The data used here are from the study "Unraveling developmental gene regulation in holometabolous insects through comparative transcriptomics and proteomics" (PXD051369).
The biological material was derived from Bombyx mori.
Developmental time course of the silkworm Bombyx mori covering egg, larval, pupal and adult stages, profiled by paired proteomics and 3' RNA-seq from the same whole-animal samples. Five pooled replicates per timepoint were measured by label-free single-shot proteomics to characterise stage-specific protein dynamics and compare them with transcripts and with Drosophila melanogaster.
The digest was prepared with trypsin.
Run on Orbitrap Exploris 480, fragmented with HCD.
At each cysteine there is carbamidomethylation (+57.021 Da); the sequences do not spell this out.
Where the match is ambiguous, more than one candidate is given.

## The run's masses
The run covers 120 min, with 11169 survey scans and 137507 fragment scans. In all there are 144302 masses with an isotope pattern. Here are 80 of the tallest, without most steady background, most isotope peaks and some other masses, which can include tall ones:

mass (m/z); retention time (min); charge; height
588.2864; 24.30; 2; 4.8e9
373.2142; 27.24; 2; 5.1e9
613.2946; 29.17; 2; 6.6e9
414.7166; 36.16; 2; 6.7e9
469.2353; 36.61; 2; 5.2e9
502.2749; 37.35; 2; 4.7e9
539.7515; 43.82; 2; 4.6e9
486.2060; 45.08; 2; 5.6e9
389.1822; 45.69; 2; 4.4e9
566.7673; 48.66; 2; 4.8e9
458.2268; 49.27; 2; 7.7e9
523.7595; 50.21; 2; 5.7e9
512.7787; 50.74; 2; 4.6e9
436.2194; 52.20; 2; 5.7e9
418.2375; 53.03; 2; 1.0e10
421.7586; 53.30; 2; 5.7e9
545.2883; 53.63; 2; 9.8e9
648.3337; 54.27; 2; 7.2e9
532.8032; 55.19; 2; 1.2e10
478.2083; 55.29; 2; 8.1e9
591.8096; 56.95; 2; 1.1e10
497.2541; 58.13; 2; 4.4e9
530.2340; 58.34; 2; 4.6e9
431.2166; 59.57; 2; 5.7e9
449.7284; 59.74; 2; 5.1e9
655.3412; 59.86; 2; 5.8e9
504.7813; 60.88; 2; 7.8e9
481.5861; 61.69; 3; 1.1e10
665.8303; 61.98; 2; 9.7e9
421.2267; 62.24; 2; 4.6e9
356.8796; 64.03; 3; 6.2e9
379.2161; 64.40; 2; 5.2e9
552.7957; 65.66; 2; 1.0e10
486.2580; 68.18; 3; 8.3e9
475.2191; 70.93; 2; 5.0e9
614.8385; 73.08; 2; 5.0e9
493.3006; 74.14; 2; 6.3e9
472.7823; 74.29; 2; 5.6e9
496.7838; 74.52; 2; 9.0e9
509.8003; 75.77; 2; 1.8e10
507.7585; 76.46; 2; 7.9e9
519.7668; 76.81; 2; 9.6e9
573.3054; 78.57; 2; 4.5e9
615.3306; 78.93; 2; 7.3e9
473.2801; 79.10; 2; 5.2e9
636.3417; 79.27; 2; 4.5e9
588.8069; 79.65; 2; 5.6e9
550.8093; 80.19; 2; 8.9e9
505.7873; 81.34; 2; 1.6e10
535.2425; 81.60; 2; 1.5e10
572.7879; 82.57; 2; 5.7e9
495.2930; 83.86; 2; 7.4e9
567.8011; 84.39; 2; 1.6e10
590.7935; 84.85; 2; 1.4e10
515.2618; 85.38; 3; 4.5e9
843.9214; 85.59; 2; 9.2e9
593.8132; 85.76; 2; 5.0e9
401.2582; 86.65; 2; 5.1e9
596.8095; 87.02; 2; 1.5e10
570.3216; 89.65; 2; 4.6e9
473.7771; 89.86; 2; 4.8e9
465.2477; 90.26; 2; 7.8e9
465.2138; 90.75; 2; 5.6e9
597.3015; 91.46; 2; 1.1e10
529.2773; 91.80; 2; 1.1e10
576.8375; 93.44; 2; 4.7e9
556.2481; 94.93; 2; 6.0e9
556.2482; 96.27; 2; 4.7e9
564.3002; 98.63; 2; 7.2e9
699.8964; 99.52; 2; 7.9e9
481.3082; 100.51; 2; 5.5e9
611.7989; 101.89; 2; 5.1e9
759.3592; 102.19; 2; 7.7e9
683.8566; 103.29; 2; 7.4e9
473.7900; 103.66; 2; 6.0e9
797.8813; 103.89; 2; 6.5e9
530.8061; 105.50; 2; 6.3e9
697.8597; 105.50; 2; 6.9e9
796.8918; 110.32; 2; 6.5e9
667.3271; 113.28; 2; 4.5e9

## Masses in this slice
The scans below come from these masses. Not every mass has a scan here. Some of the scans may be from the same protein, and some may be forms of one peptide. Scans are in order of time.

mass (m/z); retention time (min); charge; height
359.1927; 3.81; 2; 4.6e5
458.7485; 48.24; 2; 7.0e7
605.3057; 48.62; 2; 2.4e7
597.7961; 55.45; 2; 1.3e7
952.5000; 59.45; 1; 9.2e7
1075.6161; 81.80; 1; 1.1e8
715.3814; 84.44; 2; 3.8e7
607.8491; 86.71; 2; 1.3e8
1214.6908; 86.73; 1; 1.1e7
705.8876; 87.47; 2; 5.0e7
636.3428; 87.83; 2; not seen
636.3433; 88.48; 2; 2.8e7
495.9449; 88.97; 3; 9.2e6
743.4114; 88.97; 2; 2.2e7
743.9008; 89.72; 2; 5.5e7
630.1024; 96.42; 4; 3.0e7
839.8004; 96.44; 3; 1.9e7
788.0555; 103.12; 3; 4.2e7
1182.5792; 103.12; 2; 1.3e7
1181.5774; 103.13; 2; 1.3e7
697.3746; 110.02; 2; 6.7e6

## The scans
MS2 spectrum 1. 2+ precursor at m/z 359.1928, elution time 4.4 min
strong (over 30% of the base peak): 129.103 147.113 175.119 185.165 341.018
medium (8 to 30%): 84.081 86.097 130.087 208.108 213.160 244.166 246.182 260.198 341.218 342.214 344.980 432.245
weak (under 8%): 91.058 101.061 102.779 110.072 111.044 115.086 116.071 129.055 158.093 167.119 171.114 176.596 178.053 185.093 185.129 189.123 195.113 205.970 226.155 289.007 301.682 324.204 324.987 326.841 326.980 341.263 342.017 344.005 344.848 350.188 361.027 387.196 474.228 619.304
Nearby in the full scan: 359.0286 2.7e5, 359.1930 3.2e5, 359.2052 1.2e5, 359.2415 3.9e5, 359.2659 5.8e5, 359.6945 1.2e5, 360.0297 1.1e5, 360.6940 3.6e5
Sequence: not identified

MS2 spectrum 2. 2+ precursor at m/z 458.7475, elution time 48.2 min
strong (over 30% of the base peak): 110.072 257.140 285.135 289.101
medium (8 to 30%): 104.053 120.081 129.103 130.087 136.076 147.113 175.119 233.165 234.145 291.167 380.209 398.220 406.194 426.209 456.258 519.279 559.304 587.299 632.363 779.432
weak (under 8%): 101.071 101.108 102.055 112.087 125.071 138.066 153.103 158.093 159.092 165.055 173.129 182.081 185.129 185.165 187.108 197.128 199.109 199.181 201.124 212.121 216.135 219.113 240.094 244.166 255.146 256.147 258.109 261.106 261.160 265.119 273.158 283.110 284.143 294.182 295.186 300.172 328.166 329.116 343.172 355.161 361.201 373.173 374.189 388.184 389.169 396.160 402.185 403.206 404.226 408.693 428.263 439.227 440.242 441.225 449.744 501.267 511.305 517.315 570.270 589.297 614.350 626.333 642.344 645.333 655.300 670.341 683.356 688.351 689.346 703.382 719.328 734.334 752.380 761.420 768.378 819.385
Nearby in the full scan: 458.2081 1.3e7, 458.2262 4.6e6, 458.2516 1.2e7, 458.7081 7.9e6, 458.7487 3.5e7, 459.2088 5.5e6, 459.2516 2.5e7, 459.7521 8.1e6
Sequence: HFILN[Deamidated]GSK
Posterior probability: 0.99
Other possibilities: none close
From: Very long-chain specific acyl-CoA dehydrogenase, mitochondrial (A0A8R2LU12)
Peak identities: 147.113 -> y(1), 234.145 -> y(2), 291.167 -> y(3), 406.194 -> y(4), 519.279 -> y(5), 632.363 -> y(6), 779.432 -> y(7), 285.135 -> b(2), 398.220 -> b(3), 511.305 -> b(4), 626.333 -> b(5), 683.356 -> b(6), 129.103 -> y(1)-H2O, 130.087 -> y(1)-NH3, 216.135 -> y(2)-H2O, 273.158 -> y(3)-H2O, 388.184 -> y(4)-H2O, 389.169 -> y(4)-NH3, 501.267 -> y(5)-H2O, 614.350 -> y(6)-H2O, 761.420 -> y(7)-H2O, 380.209 -> b(3)-H2O, 752.380 -> b(7)-H2O, 257.140 -> a(2), 449.744 -> precursor-H2O²⁺, 233.165 -> int FI-CO, 261.160 -> int FI, 373.173 -> int LN[Deamidated]GS, 101.108 -> Imm-K, 110.072 -> Imm-H, 120.081 -> Imm-F

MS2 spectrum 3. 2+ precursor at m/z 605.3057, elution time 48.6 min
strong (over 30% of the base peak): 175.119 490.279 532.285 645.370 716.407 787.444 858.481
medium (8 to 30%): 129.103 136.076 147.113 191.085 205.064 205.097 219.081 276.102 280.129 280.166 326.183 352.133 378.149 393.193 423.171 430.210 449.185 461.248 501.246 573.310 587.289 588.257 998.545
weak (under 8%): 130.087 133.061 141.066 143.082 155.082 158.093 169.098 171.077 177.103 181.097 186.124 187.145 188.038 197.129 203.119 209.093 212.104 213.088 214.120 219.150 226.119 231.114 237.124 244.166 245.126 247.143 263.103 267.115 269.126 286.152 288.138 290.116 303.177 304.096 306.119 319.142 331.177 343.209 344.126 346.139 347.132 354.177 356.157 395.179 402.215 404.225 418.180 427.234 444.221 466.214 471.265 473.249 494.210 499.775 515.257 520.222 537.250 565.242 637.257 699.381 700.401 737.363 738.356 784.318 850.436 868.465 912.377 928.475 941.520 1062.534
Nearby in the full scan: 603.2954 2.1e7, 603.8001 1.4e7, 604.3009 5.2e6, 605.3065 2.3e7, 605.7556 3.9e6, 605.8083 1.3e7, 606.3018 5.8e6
Sequence: FGM[Oxidation]AAALAGTQR
Posterior probability: 0.99
Other possibilities: none close
From: Very long-chain specific acyl-CoA dehydrogenase, mitochondrial (A0A8R2LU12)
Peak identities: 175.119 -> y(1), 303.177 -> y(2), 404.225 -> y(3), 461.248 -> y(4), 532.285 -> y(5), 645.370 -> y(6), 716.407 -> y(7), 787.444 -> y(8), 858.481 -> y(9), 1062.534 -> y(11), 205.097 -> b(2), 352.133 -> b(3), 423.171 -> b(4), 494.210 -> b(5), 565.242 -> b(6), 158.093 -> y(1)-NH3, 286.152 -> y(2)-NH3, 444.221 -> y(4)-NH3, 515.257 -> y(5)-NH3, 699.381 -> y(7)-NH3, 941.520 -> y(10)-CH4SO, 998.545 -> y(11)-CH4SO, 430.210 -> b(5)-CH4SO, 501.246 -> b(6)-CH4SO, 177.103 -> a(2), 395.179 -> a(4), 466.214 -> a(5), 537.250 -> a(6), 573.310 -> precursor-CH4SO²⁺, 143.082 -> int AA, 191.085 -> int M[Oxidation]A-CO, 205.064 -> int GM[Oxidation], 214.120 -> int AAA, 219.081 -> int M[Oxidation]A, 276.102 -> int GM[Oxidation]A, 290.116 -> int M[Oxidation]AA

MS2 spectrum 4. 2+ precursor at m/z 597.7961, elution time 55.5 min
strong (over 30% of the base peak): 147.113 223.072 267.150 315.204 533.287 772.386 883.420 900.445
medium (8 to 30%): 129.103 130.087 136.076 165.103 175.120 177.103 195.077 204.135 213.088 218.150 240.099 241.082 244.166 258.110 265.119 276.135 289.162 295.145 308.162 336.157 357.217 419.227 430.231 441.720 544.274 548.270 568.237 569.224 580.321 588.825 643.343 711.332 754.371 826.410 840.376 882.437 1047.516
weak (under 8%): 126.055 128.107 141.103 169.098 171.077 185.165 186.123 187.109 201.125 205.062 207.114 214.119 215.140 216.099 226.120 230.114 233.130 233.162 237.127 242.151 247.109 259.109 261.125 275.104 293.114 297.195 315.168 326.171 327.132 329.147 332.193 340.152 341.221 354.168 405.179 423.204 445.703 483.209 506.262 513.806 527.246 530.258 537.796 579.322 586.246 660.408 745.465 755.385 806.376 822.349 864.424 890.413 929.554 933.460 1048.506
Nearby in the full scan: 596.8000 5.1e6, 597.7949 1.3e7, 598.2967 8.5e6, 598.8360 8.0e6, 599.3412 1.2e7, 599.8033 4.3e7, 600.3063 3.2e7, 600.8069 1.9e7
Sequence: FFQEVNDPAK
Posterior probability: 0.99
Other possibilities: none close
From: Very long-chain specific acyl-CoA dehydrogenase, mitochondrial (A0A8R2LU12)
Peak identities: 147.113 -> y(1), 218.150 -> y(2), 315.204 -> y(3), 430.231 -> y(4), 544.274 -> y(5), 643.343 -> y(6), 772.386 -> y(7), 900.445 -> y(8), 1047.516 -> y(9), 295.145 -> b(2), 423.204 -> b(3), 129.103 -> y(1)-H2O, 130.087 -> y(1)-NH3, 201.125 -> y(2)-NH3, 297.195 -> y(3)-H2O, 527.246 -> y(5)-NH3, 754.371 -> y(7)-H2O, 882.437 -> y(8)-H2O, 883.420 -> y(8)-NH3, 441.720 -> y(8)-H2O²⁺, 267.150 -> a(2), 141.103 -> int PA-CO, 169.098 -> int PA, 186.123 -> int VN-CO, 213.088 -> int DP, 214.119 -> int VN, 230.114 -> int QE-CO, 240.099 -> int QE-H2O, 258.110 -> int QE, 276.135 -> int FQ, 327.132 -> int NDP, 329.147 -> int VND, 405.179 -> int FQE

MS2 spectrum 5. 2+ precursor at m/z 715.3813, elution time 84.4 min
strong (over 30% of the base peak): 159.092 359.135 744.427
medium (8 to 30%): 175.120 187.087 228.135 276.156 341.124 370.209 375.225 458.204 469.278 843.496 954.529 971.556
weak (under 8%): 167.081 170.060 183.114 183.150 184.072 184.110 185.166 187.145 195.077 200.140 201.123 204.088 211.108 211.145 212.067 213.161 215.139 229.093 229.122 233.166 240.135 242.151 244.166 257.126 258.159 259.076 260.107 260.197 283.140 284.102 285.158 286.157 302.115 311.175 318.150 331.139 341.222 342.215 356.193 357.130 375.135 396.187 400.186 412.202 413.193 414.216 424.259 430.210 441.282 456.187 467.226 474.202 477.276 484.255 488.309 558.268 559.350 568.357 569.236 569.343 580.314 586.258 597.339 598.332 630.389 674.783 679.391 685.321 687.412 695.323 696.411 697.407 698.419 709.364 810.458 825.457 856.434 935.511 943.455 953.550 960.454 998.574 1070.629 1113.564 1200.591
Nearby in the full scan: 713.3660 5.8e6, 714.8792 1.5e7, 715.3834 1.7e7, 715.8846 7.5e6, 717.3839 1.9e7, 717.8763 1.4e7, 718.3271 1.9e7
Sequence: unidentified

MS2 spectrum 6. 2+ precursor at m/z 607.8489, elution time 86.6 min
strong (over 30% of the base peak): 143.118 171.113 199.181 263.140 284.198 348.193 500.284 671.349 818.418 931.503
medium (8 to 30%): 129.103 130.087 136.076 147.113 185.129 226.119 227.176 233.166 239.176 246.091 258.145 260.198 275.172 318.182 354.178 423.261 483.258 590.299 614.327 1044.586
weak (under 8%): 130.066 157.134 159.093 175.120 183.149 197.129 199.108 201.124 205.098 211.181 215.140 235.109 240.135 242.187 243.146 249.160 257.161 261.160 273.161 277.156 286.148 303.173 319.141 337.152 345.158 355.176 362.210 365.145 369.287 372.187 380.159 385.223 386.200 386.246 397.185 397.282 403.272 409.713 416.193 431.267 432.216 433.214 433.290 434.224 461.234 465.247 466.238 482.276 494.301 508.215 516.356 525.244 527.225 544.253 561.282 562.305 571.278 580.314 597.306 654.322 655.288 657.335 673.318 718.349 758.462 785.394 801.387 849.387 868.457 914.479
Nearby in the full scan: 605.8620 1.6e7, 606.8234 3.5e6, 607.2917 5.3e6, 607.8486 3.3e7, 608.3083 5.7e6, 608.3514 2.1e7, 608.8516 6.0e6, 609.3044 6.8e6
Sequence: GILLFGNPQQK
Posterior probability: 0.99
Other possibilities: none close
From: Very long-chain specific acyl-CoA dehydrogenase, mitochondrial (A0A8R2LU12)
Peak identities: 147.113 -> y(1), 275.172 -> y(2), 500.284 -> y(4), 614.327 -> y(5), 671.349 -> y(6), 818.418 -> y(7), 409.713 -> y(7)²⁺, 931.503 -> y(8), 1044.586 -> y(9), 171.113 -> b(2), 284.198 -> b(3), 397.282 -> b(4), 129.103 -> y(1)-H2O, 130.087 -> y(1)-NH3, 257.161 -> y(2)-H2O, 258.145 -> y(2)-NH3, 385.223 -> y(3)-H2O, 482.276 -> y(4)-H2O, 483.258 -> y(4)-NH3, 597.306 -> y(5)-NH3, 654.322 -> y(6)-NH3, 801.387 -> y(7)-NH3, 914.479 -> y(8)-NH3, 143.118 -> a(2), 369.287 -> a(4), 199.181 -> int IL-CO, 205.098 -> int FG, 226.119 -> int PQ, 227.176 -> int IL, 233.166 -> int LF-CO, 261.160 -> int LF, 318.182 -> int LFG, 319.141 -> int FGN, 354.178 -> int PQQ, 397.185 -> int GNPQ, 416.193 -> int FGNP, 431.267 -> int LLFG

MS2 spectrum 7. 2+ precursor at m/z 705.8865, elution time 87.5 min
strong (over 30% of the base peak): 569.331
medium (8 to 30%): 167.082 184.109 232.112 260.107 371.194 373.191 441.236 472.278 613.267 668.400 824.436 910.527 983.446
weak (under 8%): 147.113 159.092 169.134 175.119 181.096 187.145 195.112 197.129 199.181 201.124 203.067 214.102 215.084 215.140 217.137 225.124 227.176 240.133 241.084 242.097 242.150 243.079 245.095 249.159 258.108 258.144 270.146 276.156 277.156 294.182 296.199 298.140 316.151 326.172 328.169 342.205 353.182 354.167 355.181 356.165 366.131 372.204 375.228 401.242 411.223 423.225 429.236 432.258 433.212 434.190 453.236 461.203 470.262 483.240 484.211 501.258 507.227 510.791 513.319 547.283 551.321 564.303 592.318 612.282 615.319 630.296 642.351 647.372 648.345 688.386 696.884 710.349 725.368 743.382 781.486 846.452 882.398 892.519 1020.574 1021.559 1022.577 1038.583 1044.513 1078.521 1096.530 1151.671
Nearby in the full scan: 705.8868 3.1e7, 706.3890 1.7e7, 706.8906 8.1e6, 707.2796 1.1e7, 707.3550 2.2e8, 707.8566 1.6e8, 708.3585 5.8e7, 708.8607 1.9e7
Sequence: QMLQELVPPVEK
Posterior probability: 0.99
Other possibilities: none close
From: Very long-chain specific acyl-CoA dehydrogenase, mitochondrial (A0A8R2LU12)
Peak identities: 147.113 -> y(1), 276.156 -> y(2), 375.228 -> y(3), 472.278 -> y(4), 569.331 -> y(5), 668.400 -> y(6), 781.486 -> y(7), 910.527 -> y(8), 1038.583 -> y(9), 1151.671 -> y(10), 260.107 -> b(2), 373.191 -> b(3), 630.296 -> b(5), 743.382 -> b(6), 258.144 -> y(2)-H2O, 551.321 -> y(5)-H2O, 892.519 -> y(8)-H2O, 1020.574 -> y(9)-H2O, 1021.559 -> y(9)-NH3, 510.791 -> y(9)-H2O²⁺, 242.097 -> b(2)-H2O, 243.079 -> b(2)-NH3, 355.181 -> b(3)-H2O, 356.165 -> b(3)-NH3, 483.240 -> b(4)-H2O, 612.282 -> b(5)-H2O, 613.267 -> b(5)-NH3, 725.368 -> b(6)-H2O, 824.436 -> b(7)-H2O, 232.112 -> a(2), 696.884 -> precursor-H2O²⁺, 169.134 -> int VP-CO, 195.112 -> int PP, 197.129 -> int VP, 242.150 -> int LQ, 258.108 -> int QE, 294.182 -> int VPP, 326.172 -> int PVE, 342.205 -> int ELV, 353.182 -> int LQE-H2O, 371.194 -> int LQE, 423.225 -> int PPVE, 470.262 -> int QELV

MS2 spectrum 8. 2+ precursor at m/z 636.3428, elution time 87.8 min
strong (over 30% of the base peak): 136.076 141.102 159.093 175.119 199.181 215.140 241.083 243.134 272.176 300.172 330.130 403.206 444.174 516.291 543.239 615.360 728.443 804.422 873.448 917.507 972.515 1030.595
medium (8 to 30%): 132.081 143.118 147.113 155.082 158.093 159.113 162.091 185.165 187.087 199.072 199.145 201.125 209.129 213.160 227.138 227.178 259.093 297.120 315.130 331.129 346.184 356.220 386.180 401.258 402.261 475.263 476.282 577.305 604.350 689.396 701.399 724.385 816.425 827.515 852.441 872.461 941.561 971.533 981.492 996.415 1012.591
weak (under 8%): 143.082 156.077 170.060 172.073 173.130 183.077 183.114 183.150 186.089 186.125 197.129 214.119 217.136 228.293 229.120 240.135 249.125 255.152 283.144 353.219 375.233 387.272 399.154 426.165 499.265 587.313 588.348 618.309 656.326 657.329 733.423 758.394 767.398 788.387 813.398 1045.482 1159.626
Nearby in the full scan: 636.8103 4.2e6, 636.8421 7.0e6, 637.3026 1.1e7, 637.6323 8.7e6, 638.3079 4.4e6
Sequence: WLAEANEALVR
Posterior probability: 0.55
Other possibilities: anything else (0.45)
From: CABIT domain-containing protein (A0A8R2GAD9), if the peptide is right
Peak identities: 175.119 -> y(1), 387.272 -> y(3), 701.399 -> y(6), 972.515 -> y(9), 300.172 -> b(2), 158.093 -> y(1)-NH3, 272.176 -> a(2), 159.093 -> Imm-W
Probably co-isolated: IEIIDTITQAR, 2+, precursor 636.86. Ions: 243.134 -> b(2), 356.220 -> b(3), 475.263 -> y(4), 588.348 -> y(5), 689.396 -> y(6), 804.422 -> y(7), 917.507 -> y(8), 1030.595 -> y(9)

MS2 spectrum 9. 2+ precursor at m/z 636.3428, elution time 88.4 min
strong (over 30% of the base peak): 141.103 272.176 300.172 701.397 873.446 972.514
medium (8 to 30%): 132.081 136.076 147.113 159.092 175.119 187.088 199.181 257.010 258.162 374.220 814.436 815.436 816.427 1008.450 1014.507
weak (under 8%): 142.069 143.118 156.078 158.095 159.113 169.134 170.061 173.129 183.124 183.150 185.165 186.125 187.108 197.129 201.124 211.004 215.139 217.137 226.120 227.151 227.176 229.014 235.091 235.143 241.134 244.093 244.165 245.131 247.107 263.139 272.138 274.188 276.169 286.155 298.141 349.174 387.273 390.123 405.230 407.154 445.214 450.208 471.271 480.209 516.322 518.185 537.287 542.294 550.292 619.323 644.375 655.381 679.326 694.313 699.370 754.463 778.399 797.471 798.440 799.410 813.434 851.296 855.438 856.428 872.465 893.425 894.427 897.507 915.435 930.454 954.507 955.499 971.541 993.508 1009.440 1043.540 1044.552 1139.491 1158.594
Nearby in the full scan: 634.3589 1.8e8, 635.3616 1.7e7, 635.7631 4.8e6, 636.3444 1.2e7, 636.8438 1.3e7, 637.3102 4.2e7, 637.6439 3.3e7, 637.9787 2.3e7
Sequence: WLAEANEALVR
Posterior probability: 0.50
Other possibilities: anything else (0.50)
From: CABIT domain-containing protein (A0A8R2GAD9), if the peptide is right
Peak identities: 175.119 -> y(1), 274.188 -> y(2), 387.273 -> y(3), 701.397 -> y(6), 972.514 -> y(9), 300.172 -> b(2), 158.095 -> y(1)-NH3, 954.507 -> y(9)-H2O, 272.176 -> a(2), 159.092 -> Imm-W

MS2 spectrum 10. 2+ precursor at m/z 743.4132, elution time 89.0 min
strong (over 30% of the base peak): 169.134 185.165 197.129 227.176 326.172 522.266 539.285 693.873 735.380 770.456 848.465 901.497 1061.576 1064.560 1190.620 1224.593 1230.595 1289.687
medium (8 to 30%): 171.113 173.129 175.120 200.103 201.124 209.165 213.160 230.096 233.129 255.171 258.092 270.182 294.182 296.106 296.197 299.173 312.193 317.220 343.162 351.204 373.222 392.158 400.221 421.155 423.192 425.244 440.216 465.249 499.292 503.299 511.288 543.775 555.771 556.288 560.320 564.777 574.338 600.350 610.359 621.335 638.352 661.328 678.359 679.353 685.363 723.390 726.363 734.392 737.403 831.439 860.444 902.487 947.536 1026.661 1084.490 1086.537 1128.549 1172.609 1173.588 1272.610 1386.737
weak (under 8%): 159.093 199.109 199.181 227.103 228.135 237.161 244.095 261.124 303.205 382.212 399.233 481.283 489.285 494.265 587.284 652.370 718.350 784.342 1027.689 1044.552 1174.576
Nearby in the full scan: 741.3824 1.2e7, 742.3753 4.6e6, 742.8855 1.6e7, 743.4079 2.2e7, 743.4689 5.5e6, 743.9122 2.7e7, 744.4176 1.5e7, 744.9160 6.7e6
Sequence: VPVENVLGGVGNGFK
Posterior probability: 0.90
Other possibilities: none close
From: Very long-chain specific acyl-CoA dehydrogenase, mitochondrial (A0A8R2LU12)
Peak identities: 294.182 -> y(2), 351.204 -> y(3), 465.249 -> y(4), 522.266 -> y(5), 621.335 -> y(6), 678.359 -> y(7), 735.380 -> y(8), 848.465 -> y(9), 947.536 -> y(10), 1061.576 -> y(11), 1190.620 -> y(12), 1289.687 -> y(13), 1386.737 -> y(14), 693.873 -> y(14)²⁺, 197.129 -> b(2), 296.197 -> b(3), 425.244 -> b(4), 539.285 -> b(5), 638.352 -> b(6), 661.328 -> y(7)-NH3, 718.350 -> y(8)-NH3, 831.439 -> y(9)-NH3, 1044.552 -> y(11)-NH3, 1172.609 -> y(12)-H2O, 1173.588 -> y(12)-NH3, 685.363 -> y(14)-NH3²⁺, 169.134 -> a(2), 511.288 -> a(5), 610.359 -> a(6), 171.113 -> int LG, 185.165 -> int VL-CO, 213.160 -> int VL, 228.135 -> int LGG, 244.095 -> int EN, 270.182 -> int VLG, 326.172 -> int PVE, 343.162 -> int VEN, 440.216 -> int PVEN, 652.370 -> int PVENVL

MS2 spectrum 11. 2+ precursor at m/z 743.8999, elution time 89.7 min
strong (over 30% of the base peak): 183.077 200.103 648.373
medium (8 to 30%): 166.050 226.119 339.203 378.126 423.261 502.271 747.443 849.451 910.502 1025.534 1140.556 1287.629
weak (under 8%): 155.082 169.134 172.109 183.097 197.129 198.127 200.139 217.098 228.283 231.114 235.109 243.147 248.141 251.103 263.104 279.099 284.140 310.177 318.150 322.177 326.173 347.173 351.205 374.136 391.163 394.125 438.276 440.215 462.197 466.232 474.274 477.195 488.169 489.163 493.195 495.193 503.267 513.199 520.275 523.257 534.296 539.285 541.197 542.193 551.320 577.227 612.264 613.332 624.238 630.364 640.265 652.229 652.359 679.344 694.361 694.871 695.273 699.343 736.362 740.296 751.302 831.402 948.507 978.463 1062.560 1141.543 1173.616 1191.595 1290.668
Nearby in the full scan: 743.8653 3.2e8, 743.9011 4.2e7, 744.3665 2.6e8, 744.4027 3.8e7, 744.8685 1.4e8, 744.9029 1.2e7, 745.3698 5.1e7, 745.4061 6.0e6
Relative to scan 10, this peptide measures about 0.97 Da heavier. Recurring here: scan 10's b(2), b(5) and y(3). Shifted by that mass: that scan's y(4) to 466.232, y(7) to 679.344, y(8) to 736.362, y(9) to 849.451, y(10) to 948.507.
Sequence: VPVENVLGGVGN[Deamidated]GFK
Posterior probability: 0.90
Other possibilities: none close
From: Very long-chain specific acyl-CoA dehydrogenase, mitochondrial (A0A8R2LU12)
Peak identities: 351.205 -> y(3), 466.232 -> y(4), 523.257 -> y(5), 679.344 -> y(7), 736.362 -> y(8), 849.451 -> y(9), 948.507 -> y(10), 1062.560 -> y(11), 1191.595 -> y(12), 1290.668 -> y(13), 694.361 -> y(14)²⁺, 197.129 -> b(2), 539.285 -> b(5), 169.134 -> a(2)

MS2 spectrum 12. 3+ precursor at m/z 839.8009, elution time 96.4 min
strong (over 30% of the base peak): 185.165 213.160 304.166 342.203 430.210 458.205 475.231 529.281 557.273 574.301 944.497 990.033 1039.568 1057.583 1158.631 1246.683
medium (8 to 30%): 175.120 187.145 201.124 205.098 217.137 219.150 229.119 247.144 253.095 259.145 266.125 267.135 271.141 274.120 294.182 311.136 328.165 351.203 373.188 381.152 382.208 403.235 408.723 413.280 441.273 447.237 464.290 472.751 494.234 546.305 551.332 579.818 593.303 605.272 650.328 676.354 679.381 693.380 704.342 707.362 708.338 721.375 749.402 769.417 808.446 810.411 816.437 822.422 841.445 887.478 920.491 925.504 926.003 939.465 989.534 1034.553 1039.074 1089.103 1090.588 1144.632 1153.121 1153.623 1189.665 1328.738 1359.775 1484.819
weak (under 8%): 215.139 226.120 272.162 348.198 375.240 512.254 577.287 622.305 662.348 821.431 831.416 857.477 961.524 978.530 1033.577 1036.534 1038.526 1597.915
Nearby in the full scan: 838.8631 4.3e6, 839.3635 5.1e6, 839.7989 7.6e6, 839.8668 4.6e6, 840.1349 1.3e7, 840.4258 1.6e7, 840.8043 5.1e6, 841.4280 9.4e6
Sequence: LVEVVGAHDLGVGITLGAHQSIGFK
Posterior probability: 0.99
Other possibilities: none close
From: Very long-chain specific acyl-CoA dehydrogenase, mitochondrial (A0A8R2LU12)
Peak identities: 294.182 -> y(2), 351.203 -> y(3), 464.290 -> y(4), 679.381 -> y(6), 816.437 -> y(7), 408.723 -> y(7)²⁺, 887.478 -> y(8), 944.497 -> y(9), 472.751 -> y(9)²⁺, 1057.583 -> y(10), 1158.631 -> y(11), 579.818 -> y(11)²⁺, 1328.738 -> y(13), 1484.819 -> y(15), 1597.915 -> y(16), 925.504 -> y(18)²⁺, 989.534 -> y(20)²⁺, 1039.074 -> y(21)²⁺, 1153.121 -> y(23)²⁺, 213.160 -> b(2), 342.203 -> b(3), 441.273 -> b(4), 403.235 -> b(8)²⁺, 920.491 -> b(9), 1033.577 -> b(10), 1090.588 -> b(11), 1189.665 -> b(12), 1246.683 -> b(13), 1359.775 -> b(14), 662.348 -> y(6)-NH3, 1039.568 -> y(10)-H2O, 185.165 -> a(2), 413.280 -> a(4), 187.145 -> int IT-CO, 201.124 -> int SI, 205.098 -> int GF, 215.139 -> int IT, 229.119 -> int VE, 253.095 -> int HD, 266.125 -> int HQ, 272.162 -> int GIT, 381.152 -> int GAHD, 926.003 -> y(18)²⁺+i, 990.033 -> y(20)²⁺+i, 1153.623 -> y(23)²⁺+i

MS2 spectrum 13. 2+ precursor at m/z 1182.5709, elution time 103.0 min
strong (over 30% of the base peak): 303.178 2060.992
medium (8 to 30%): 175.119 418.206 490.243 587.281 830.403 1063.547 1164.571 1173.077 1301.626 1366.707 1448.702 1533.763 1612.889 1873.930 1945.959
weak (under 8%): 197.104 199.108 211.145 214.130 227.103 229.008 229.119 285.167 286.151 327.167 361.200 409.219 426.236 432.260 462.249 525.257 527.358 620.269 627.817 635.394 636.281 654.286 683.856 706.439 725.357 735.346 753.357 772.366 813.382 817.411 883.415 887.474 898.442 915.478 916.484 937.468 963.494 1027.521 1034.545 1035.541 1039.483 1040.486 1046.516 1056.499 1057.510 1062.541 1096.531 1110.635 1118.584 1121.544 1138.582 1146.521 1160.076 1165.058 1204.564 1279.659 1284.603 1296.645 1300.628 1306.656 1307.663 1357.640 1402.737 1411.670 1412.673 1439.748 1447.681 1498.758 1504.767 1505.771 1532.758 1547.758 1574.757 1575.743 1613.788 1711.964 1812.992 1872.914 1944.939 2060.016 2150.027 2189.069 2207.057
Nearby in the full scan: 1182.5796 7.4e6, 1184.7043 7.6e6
Sequence: GRFEPTQVFPFPEPLSDDQR as its M+2 isotope
Posterior probability: 0.90
Other possibilities: none close
From: Very long-chain specific acyl-CoA dehydrogenase, mitochondrial (A0A8R2LU12)
Peak identities: 175.119 -> y(1), 303.178 -> y(2), 418.206 -> y(3), 620.269 -> y(5), 830.403 -> y(7), 1056.499 -> y(9), 1300.628 -> y(11), 1447.681 -> y(12), 1872.914 -> y(16), 214.130 -> b(2), 361.200 -> b(3), 490.243 -> b(4), 915.478 -> b(8), 1062.541 -> b(9), 1306.656 -> b(11), 1532.758 -> b(13), 1944.939 -> b(17), 285.167 -> y(2)-H2O, 286.151 -> y(2)-NH3, 813.382 -> y(7)-NH3, 1039.483 -> y(9)-NH3, 197.104 -> b(2)-NH3, 898.442 -> b(8)-NH3, 462.249 -> a(4), 887.474 -> a(8), 1034.545 -> a(9), 1504.767 -> a(13), 1173.077 -> precursor-NH3²⁺, 199.108 -> int PT, 211.145 -> int PL, 227.103 -> int EP, 327.167 -> int PTQ, 426.236 -> int PTQV, 916.484 -> b(8)+i, 1035.541 -> a(9)+i, 1040.486 -> y(9)-NH3+i, 1057.510 -> y(9)+i, 1063.547 -> b(9)+i, 1301.626 -> y(11)+i, 1307.663 -> b(11)+i, 1505.771 -> a(13)+i, 1533.763 -> b(13)+i, 1873.930 -> y(16)+i, 1945.959 -> b(17)+i

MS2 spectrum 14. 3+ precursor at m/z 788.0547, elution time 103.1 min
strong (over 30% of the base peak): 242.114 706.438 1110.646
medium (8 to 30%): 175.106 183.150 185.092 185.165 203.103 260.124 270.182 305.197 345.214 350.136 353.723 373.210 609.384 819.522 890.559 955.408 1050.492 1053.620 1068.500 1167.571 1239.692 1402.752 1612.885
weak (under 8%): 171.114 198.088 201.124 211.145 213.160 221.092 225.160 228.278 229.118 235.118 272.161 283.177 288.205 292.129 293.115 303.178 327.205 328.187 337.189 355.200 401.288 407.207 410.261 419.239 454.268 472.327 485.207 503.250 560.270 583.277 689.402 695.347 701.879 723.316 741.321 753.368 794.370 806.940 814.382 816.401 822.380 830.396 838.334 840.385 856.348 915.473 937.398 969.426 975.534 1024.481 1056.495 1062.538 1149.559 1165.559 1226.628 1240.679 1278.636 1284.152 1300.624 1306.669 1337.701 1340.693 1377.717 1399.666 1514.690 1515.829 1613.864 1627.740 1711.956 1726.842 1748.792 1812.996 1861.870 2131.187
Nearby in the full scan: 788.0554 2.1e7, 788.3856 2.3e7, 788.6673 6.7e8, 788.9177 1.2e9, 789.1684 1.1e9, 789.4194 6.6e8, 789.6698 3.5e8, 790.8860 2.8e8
Sequence: GRFEPTQVFPFPEPLSDDQR
Posterior probability: 0.90
Other possibilities: none close
From: Very long-chain specific acyl-CoA dehydrogenase, mitochondrial (A0A8R2LU12)
Peak identities: 303.178 -> y(2), 830.396 -> y(7), 1056.495 -> y(9), 1300.624 -> y(11), 816.401 -> b(7), 915.473 -> b(8), 1062.538 -> b(9), 1306.669 -> b(11)
Probably co-isolated: TTGIVLDSGDGVSHTVPIYEGYALPHAILR, 4+, precursor 788.67. Ions: 203.103 -> b(2), 260.124 -> b(3), 288.205 -> y(2), 373.210 -> b(4), 401.288 -> y(3), 472.327 -> y(4), 609.384 -> y(5), 706.438 -> y(6), 819.522 -> y(7), 890.559 -> y(8), 1053.620 -> y(9), 1110.646 -> y(10), 1239.692 -> y(11), 1402.752 -> y(12), 1515.829 -> y(13), 1612.885 -> y(14), 1711.956 -> y(15), 1812.996 -> y(16)

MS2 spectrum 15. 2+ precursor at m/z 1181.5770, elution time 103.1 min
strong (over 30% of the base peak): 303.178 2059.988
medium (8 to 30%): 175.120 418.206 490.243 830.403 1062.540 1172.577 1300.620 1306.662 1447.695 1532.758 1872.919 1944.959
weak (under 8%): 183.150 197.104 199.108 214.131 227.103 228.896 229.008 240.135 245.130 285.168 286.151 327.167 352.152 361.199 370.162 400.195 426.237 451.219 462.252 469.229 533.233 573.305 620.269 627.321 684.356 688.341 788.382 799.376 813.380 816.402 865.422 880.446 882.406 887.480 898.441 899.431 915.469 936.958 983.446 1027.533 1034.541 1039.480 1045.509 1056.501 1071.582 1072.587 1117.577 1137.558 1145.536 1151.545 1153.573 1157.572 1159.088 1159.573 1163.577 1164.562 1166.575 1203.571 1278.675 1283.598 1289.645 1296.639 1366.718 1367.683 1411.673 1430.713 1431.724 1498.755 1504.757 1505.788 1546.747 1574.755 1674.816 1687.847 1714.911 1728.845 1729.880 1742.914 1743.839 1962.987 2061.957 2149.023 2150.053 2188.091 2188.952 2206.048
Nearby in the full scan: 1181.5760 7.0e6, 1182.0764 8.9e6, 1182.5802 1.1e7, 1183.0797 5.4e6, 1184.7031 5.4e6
Same neutral mass as scan 14, in a different charge state and at about the same time. Shared peaks include scan 14's b(7), b(8), b(9), b(11), y(2), y(7), y(9) and y(11).
Sequence: GRFEPTQVFPFPEPLSDDQR
Posterior probability: 0.99
Other possibilities: none close
From: Very long-chain specific acyl-CoA dehydrogenase, mitochondrial (A0A8R2LU12)
Peak identities: 175.120 -> y(1), 303.178 -> y(2), 418.206 -> y(3), 533.233 -> y(4), 620.269 -> y(5), 830.403 -> y(7), 1056.501 -> y(9), 1203.571 -> y(10), 1300.620 -> y(11), 1447.695 -> y(12), 1546.747 -> y(13), 1674.816 -> y(14), 1872.919 -> y(16), 936.958 -> y(16)²⁺, 2149.023 -> y(18), 214.131 -> b(2), 361.199 -> b(3), 490.243 -> b(4), 688.341 -> b(6), 816.402 -> b(7), 915.469 -> b(8), 1062.540 -> b(9), 1306.662 -> b(11), 1532.758 -> b(13), 1944.959 -> b(17), 2059.988 -> b(18), 285.168 -> y(2)-H2O, 286.151 -> y(2)-NH3, 400.195 -> y(3)-H2O, 813.380 -> y(7)-NH3, 1039.480 -> y(9)-NH3, 1283.598 -> y(11)-NH3, 197.104 -> b(2)-NH3, 799.376 -> b(7)-NH3, 898.441 -> b(8)-NH3, 1045.509 -> b(9)-NH3, 1289.645 -> b(11)-NH3, 887.480 -> a(8), 1034.541 -> a(9), 1278.675 -> a(11), 1504.757 -> a(13), 1172.577 -> precursor-H2O²⁺, 199.108 -> int PT, 227.103 -> int EP, 245.130 -> int FP, 327.167 -> int PTQ, 426.237 -> int PTQV, 573.305 -> int PTQVF

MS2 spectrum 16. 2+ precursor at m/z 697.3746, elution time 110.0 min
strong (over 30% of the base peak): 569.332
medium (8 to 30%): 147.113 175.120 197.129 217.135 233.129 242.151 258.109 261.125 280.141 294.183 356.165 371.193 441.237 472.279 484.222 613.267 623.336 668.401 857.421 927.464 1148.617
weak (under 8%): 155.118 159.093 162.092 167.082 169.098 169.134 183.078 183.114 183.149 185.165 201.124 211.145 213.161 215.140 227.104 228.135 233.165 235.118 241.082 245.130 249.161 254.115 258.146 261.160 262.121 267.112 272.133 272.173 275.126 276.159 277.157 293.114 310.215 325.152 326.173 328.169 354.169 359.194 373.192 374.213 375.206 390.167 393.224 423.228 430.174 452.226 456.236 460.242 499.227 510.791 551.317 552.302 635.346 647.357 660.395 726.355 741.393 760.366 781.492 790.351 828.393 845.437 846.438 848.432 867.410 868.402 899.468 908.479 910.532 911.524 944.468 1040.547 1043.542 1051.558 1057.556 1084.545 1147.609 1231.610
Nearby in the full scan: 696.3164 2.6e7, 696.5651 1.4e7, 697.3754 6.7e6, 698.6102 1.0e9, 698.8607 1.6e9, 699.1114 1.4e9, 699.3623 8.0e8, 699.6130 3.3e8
Against scan 7, this peptide measures about 17.02 Da lighter. Shared peaks include scan 7's y(1), y(2), y(4), y(5), y(6), y(7) and y(8). Shifted by that mass: scan 7's b(3) to 356.165, b(5) to 613.267, b(6) to 726.355.
Sequence: [Gln->pyro-Glu]-QMLQELVPPVEK
Posterior probability: 0.99
Other possibilities: none close
From: Very long-chain specific acyl-CoA dehydrogenase, mitochondrial (A0A8R2LU12)
Peak identities: 147.113 -> y(1), 276.159 -> y(2), 472.279 -> y(4), 569.332 -> y(5), 668.401 -> y(6), 781.492 -> y(7), 910.532 -> y(8), 356.165 -> b(3), 484.222 -> b(4), 613.267 -> b(5), 726.355 -> b(6), 258.146 -> y(2)-H2O, 551.317 -> y(5)-H2O, 552.302 -> y(5)-NH3, 510.791 -> y(9)-H2O²⁺, 328.169 -> a(3), 294.183 -> int VPP, 310.215 -> int LVP, 326.173 -> int PVE, 371.193 -> int LQE, 373.192 -> int MLQ, 423.228 -> int PPVE

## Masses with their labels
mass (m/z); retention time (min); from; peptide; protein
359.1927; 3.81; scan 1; unlabelled; -
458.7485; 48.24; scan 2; HFILN[Deamidated]GSK; Very long-chain specific acyl-CoA dehydrogenase, mitochondrial (A0A8R2LU12)
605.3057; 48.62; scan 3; FGM[Oxidation]AAALAGTQR; Very long-chain specific acyl-CoA dehydrogenase, mitochondrial (A0A8R2LU12)
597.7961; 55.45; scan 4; FFQEVNDPAK; Very long-chain specific acyl-CoA dehydrogenase, mitochondrial (A0A8R2LU12)
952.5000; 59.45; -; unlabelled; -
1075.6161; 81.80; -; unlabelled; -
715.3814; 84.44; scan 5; unlabelled; -
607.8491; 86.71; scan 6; GILLFGNPQQK; Very long-chain specific acyl-CoA dehydrogenase, mitochondrial (A0A8R2LU12)
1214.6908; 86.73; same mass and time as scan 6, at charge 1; GILLFGNPQQK; Very long-chain specific acyl-CoA dehydrogenase, mitochondrial (A0A8R2LU12)
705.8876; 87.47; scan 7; QMLQELVPPVEK; Very long-chain specific acyl-CoA dehydrogenase, mitochondrial (A0A8R2LU12)
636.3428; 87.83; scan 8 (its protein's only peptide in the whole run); WLAEANEALVR (uncertain); CABIT domain-containing protein (A0A8R2GAD9), if the peptide is right (rests on one peptide)
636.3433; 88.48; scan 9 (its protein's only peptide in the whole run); WLAEANEALVR (uncertain); CABIT domain-containing protein (A0A8R2GAD9), if the peptide is right (rests on one peptide)
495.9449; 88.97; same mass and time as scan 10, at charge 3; VPVENVLGGVGNGFK; Very long-chain specific acyl-CoA dehydrogenase, mitochondrial (A0A8R2LU12)
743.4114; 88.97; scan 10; VPVENVLGGVGNGFK; Very long-chain specific acyl-CoA dehydrogenase, mitochondrial (A0A8R2LU12)
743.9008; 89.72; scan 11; VPVENVLGGVGN[Deamidated]GFK; Very long-chain specific acyl-CoA dehydrogenase, mitochondrial (A0A8R2LU12)
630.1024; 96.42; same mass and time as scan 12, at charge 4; LVEVVGAHDLGVGITLGAHQSIGFK; Very long-chain specific acyl-CoA dehydrogenase, mitochondrial (A0A8R2LU12)
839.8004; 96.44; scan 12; LVEVVGAHDLGVGITLGAHQSIGFK; Very long-chain specific acyl-CoA dehydrogenase, mitochondrial (A0A8R2LU12)
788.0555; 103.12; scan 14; GRFEPTQVFPFPEPLSDDQR; Very long-chain specific acyl-CoA dehydrogenase, mitochondrial (A0A8R2LU12)
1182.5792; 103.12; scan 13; GRFEPTQVFPFPEPLSDDQR as its M+2 isotope; Very long-chain specific acyl-CoA dehydrogenase, mitochondrial (A0A8R2LU12)
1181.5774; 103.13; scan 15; GRFEPTQVFPFPEPLSDDQR; Very long-chain specific acyl-CoA dehydrogenase, mitochondrial (A0A8R2LU12)
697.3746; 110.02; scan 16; [Gln->pyro-Glu]-QMLQELVPPVEK; Very long-chain specific acyl-CoA dehydrogenase, mitochondrial (A0A8R2LU12)

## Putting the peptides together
- Scans 2, 3, 4, 6, 7, 10, 11, 12, 13, 14, 15 and 16: 8 peptides of Very long-chain specific acyl-CoA dehydrogenase, mitochondrial (A0A8R2LU12). These scans cover residues 54-95, 137-172, 213-220, 288-302 and 313-324 of its 625 residues.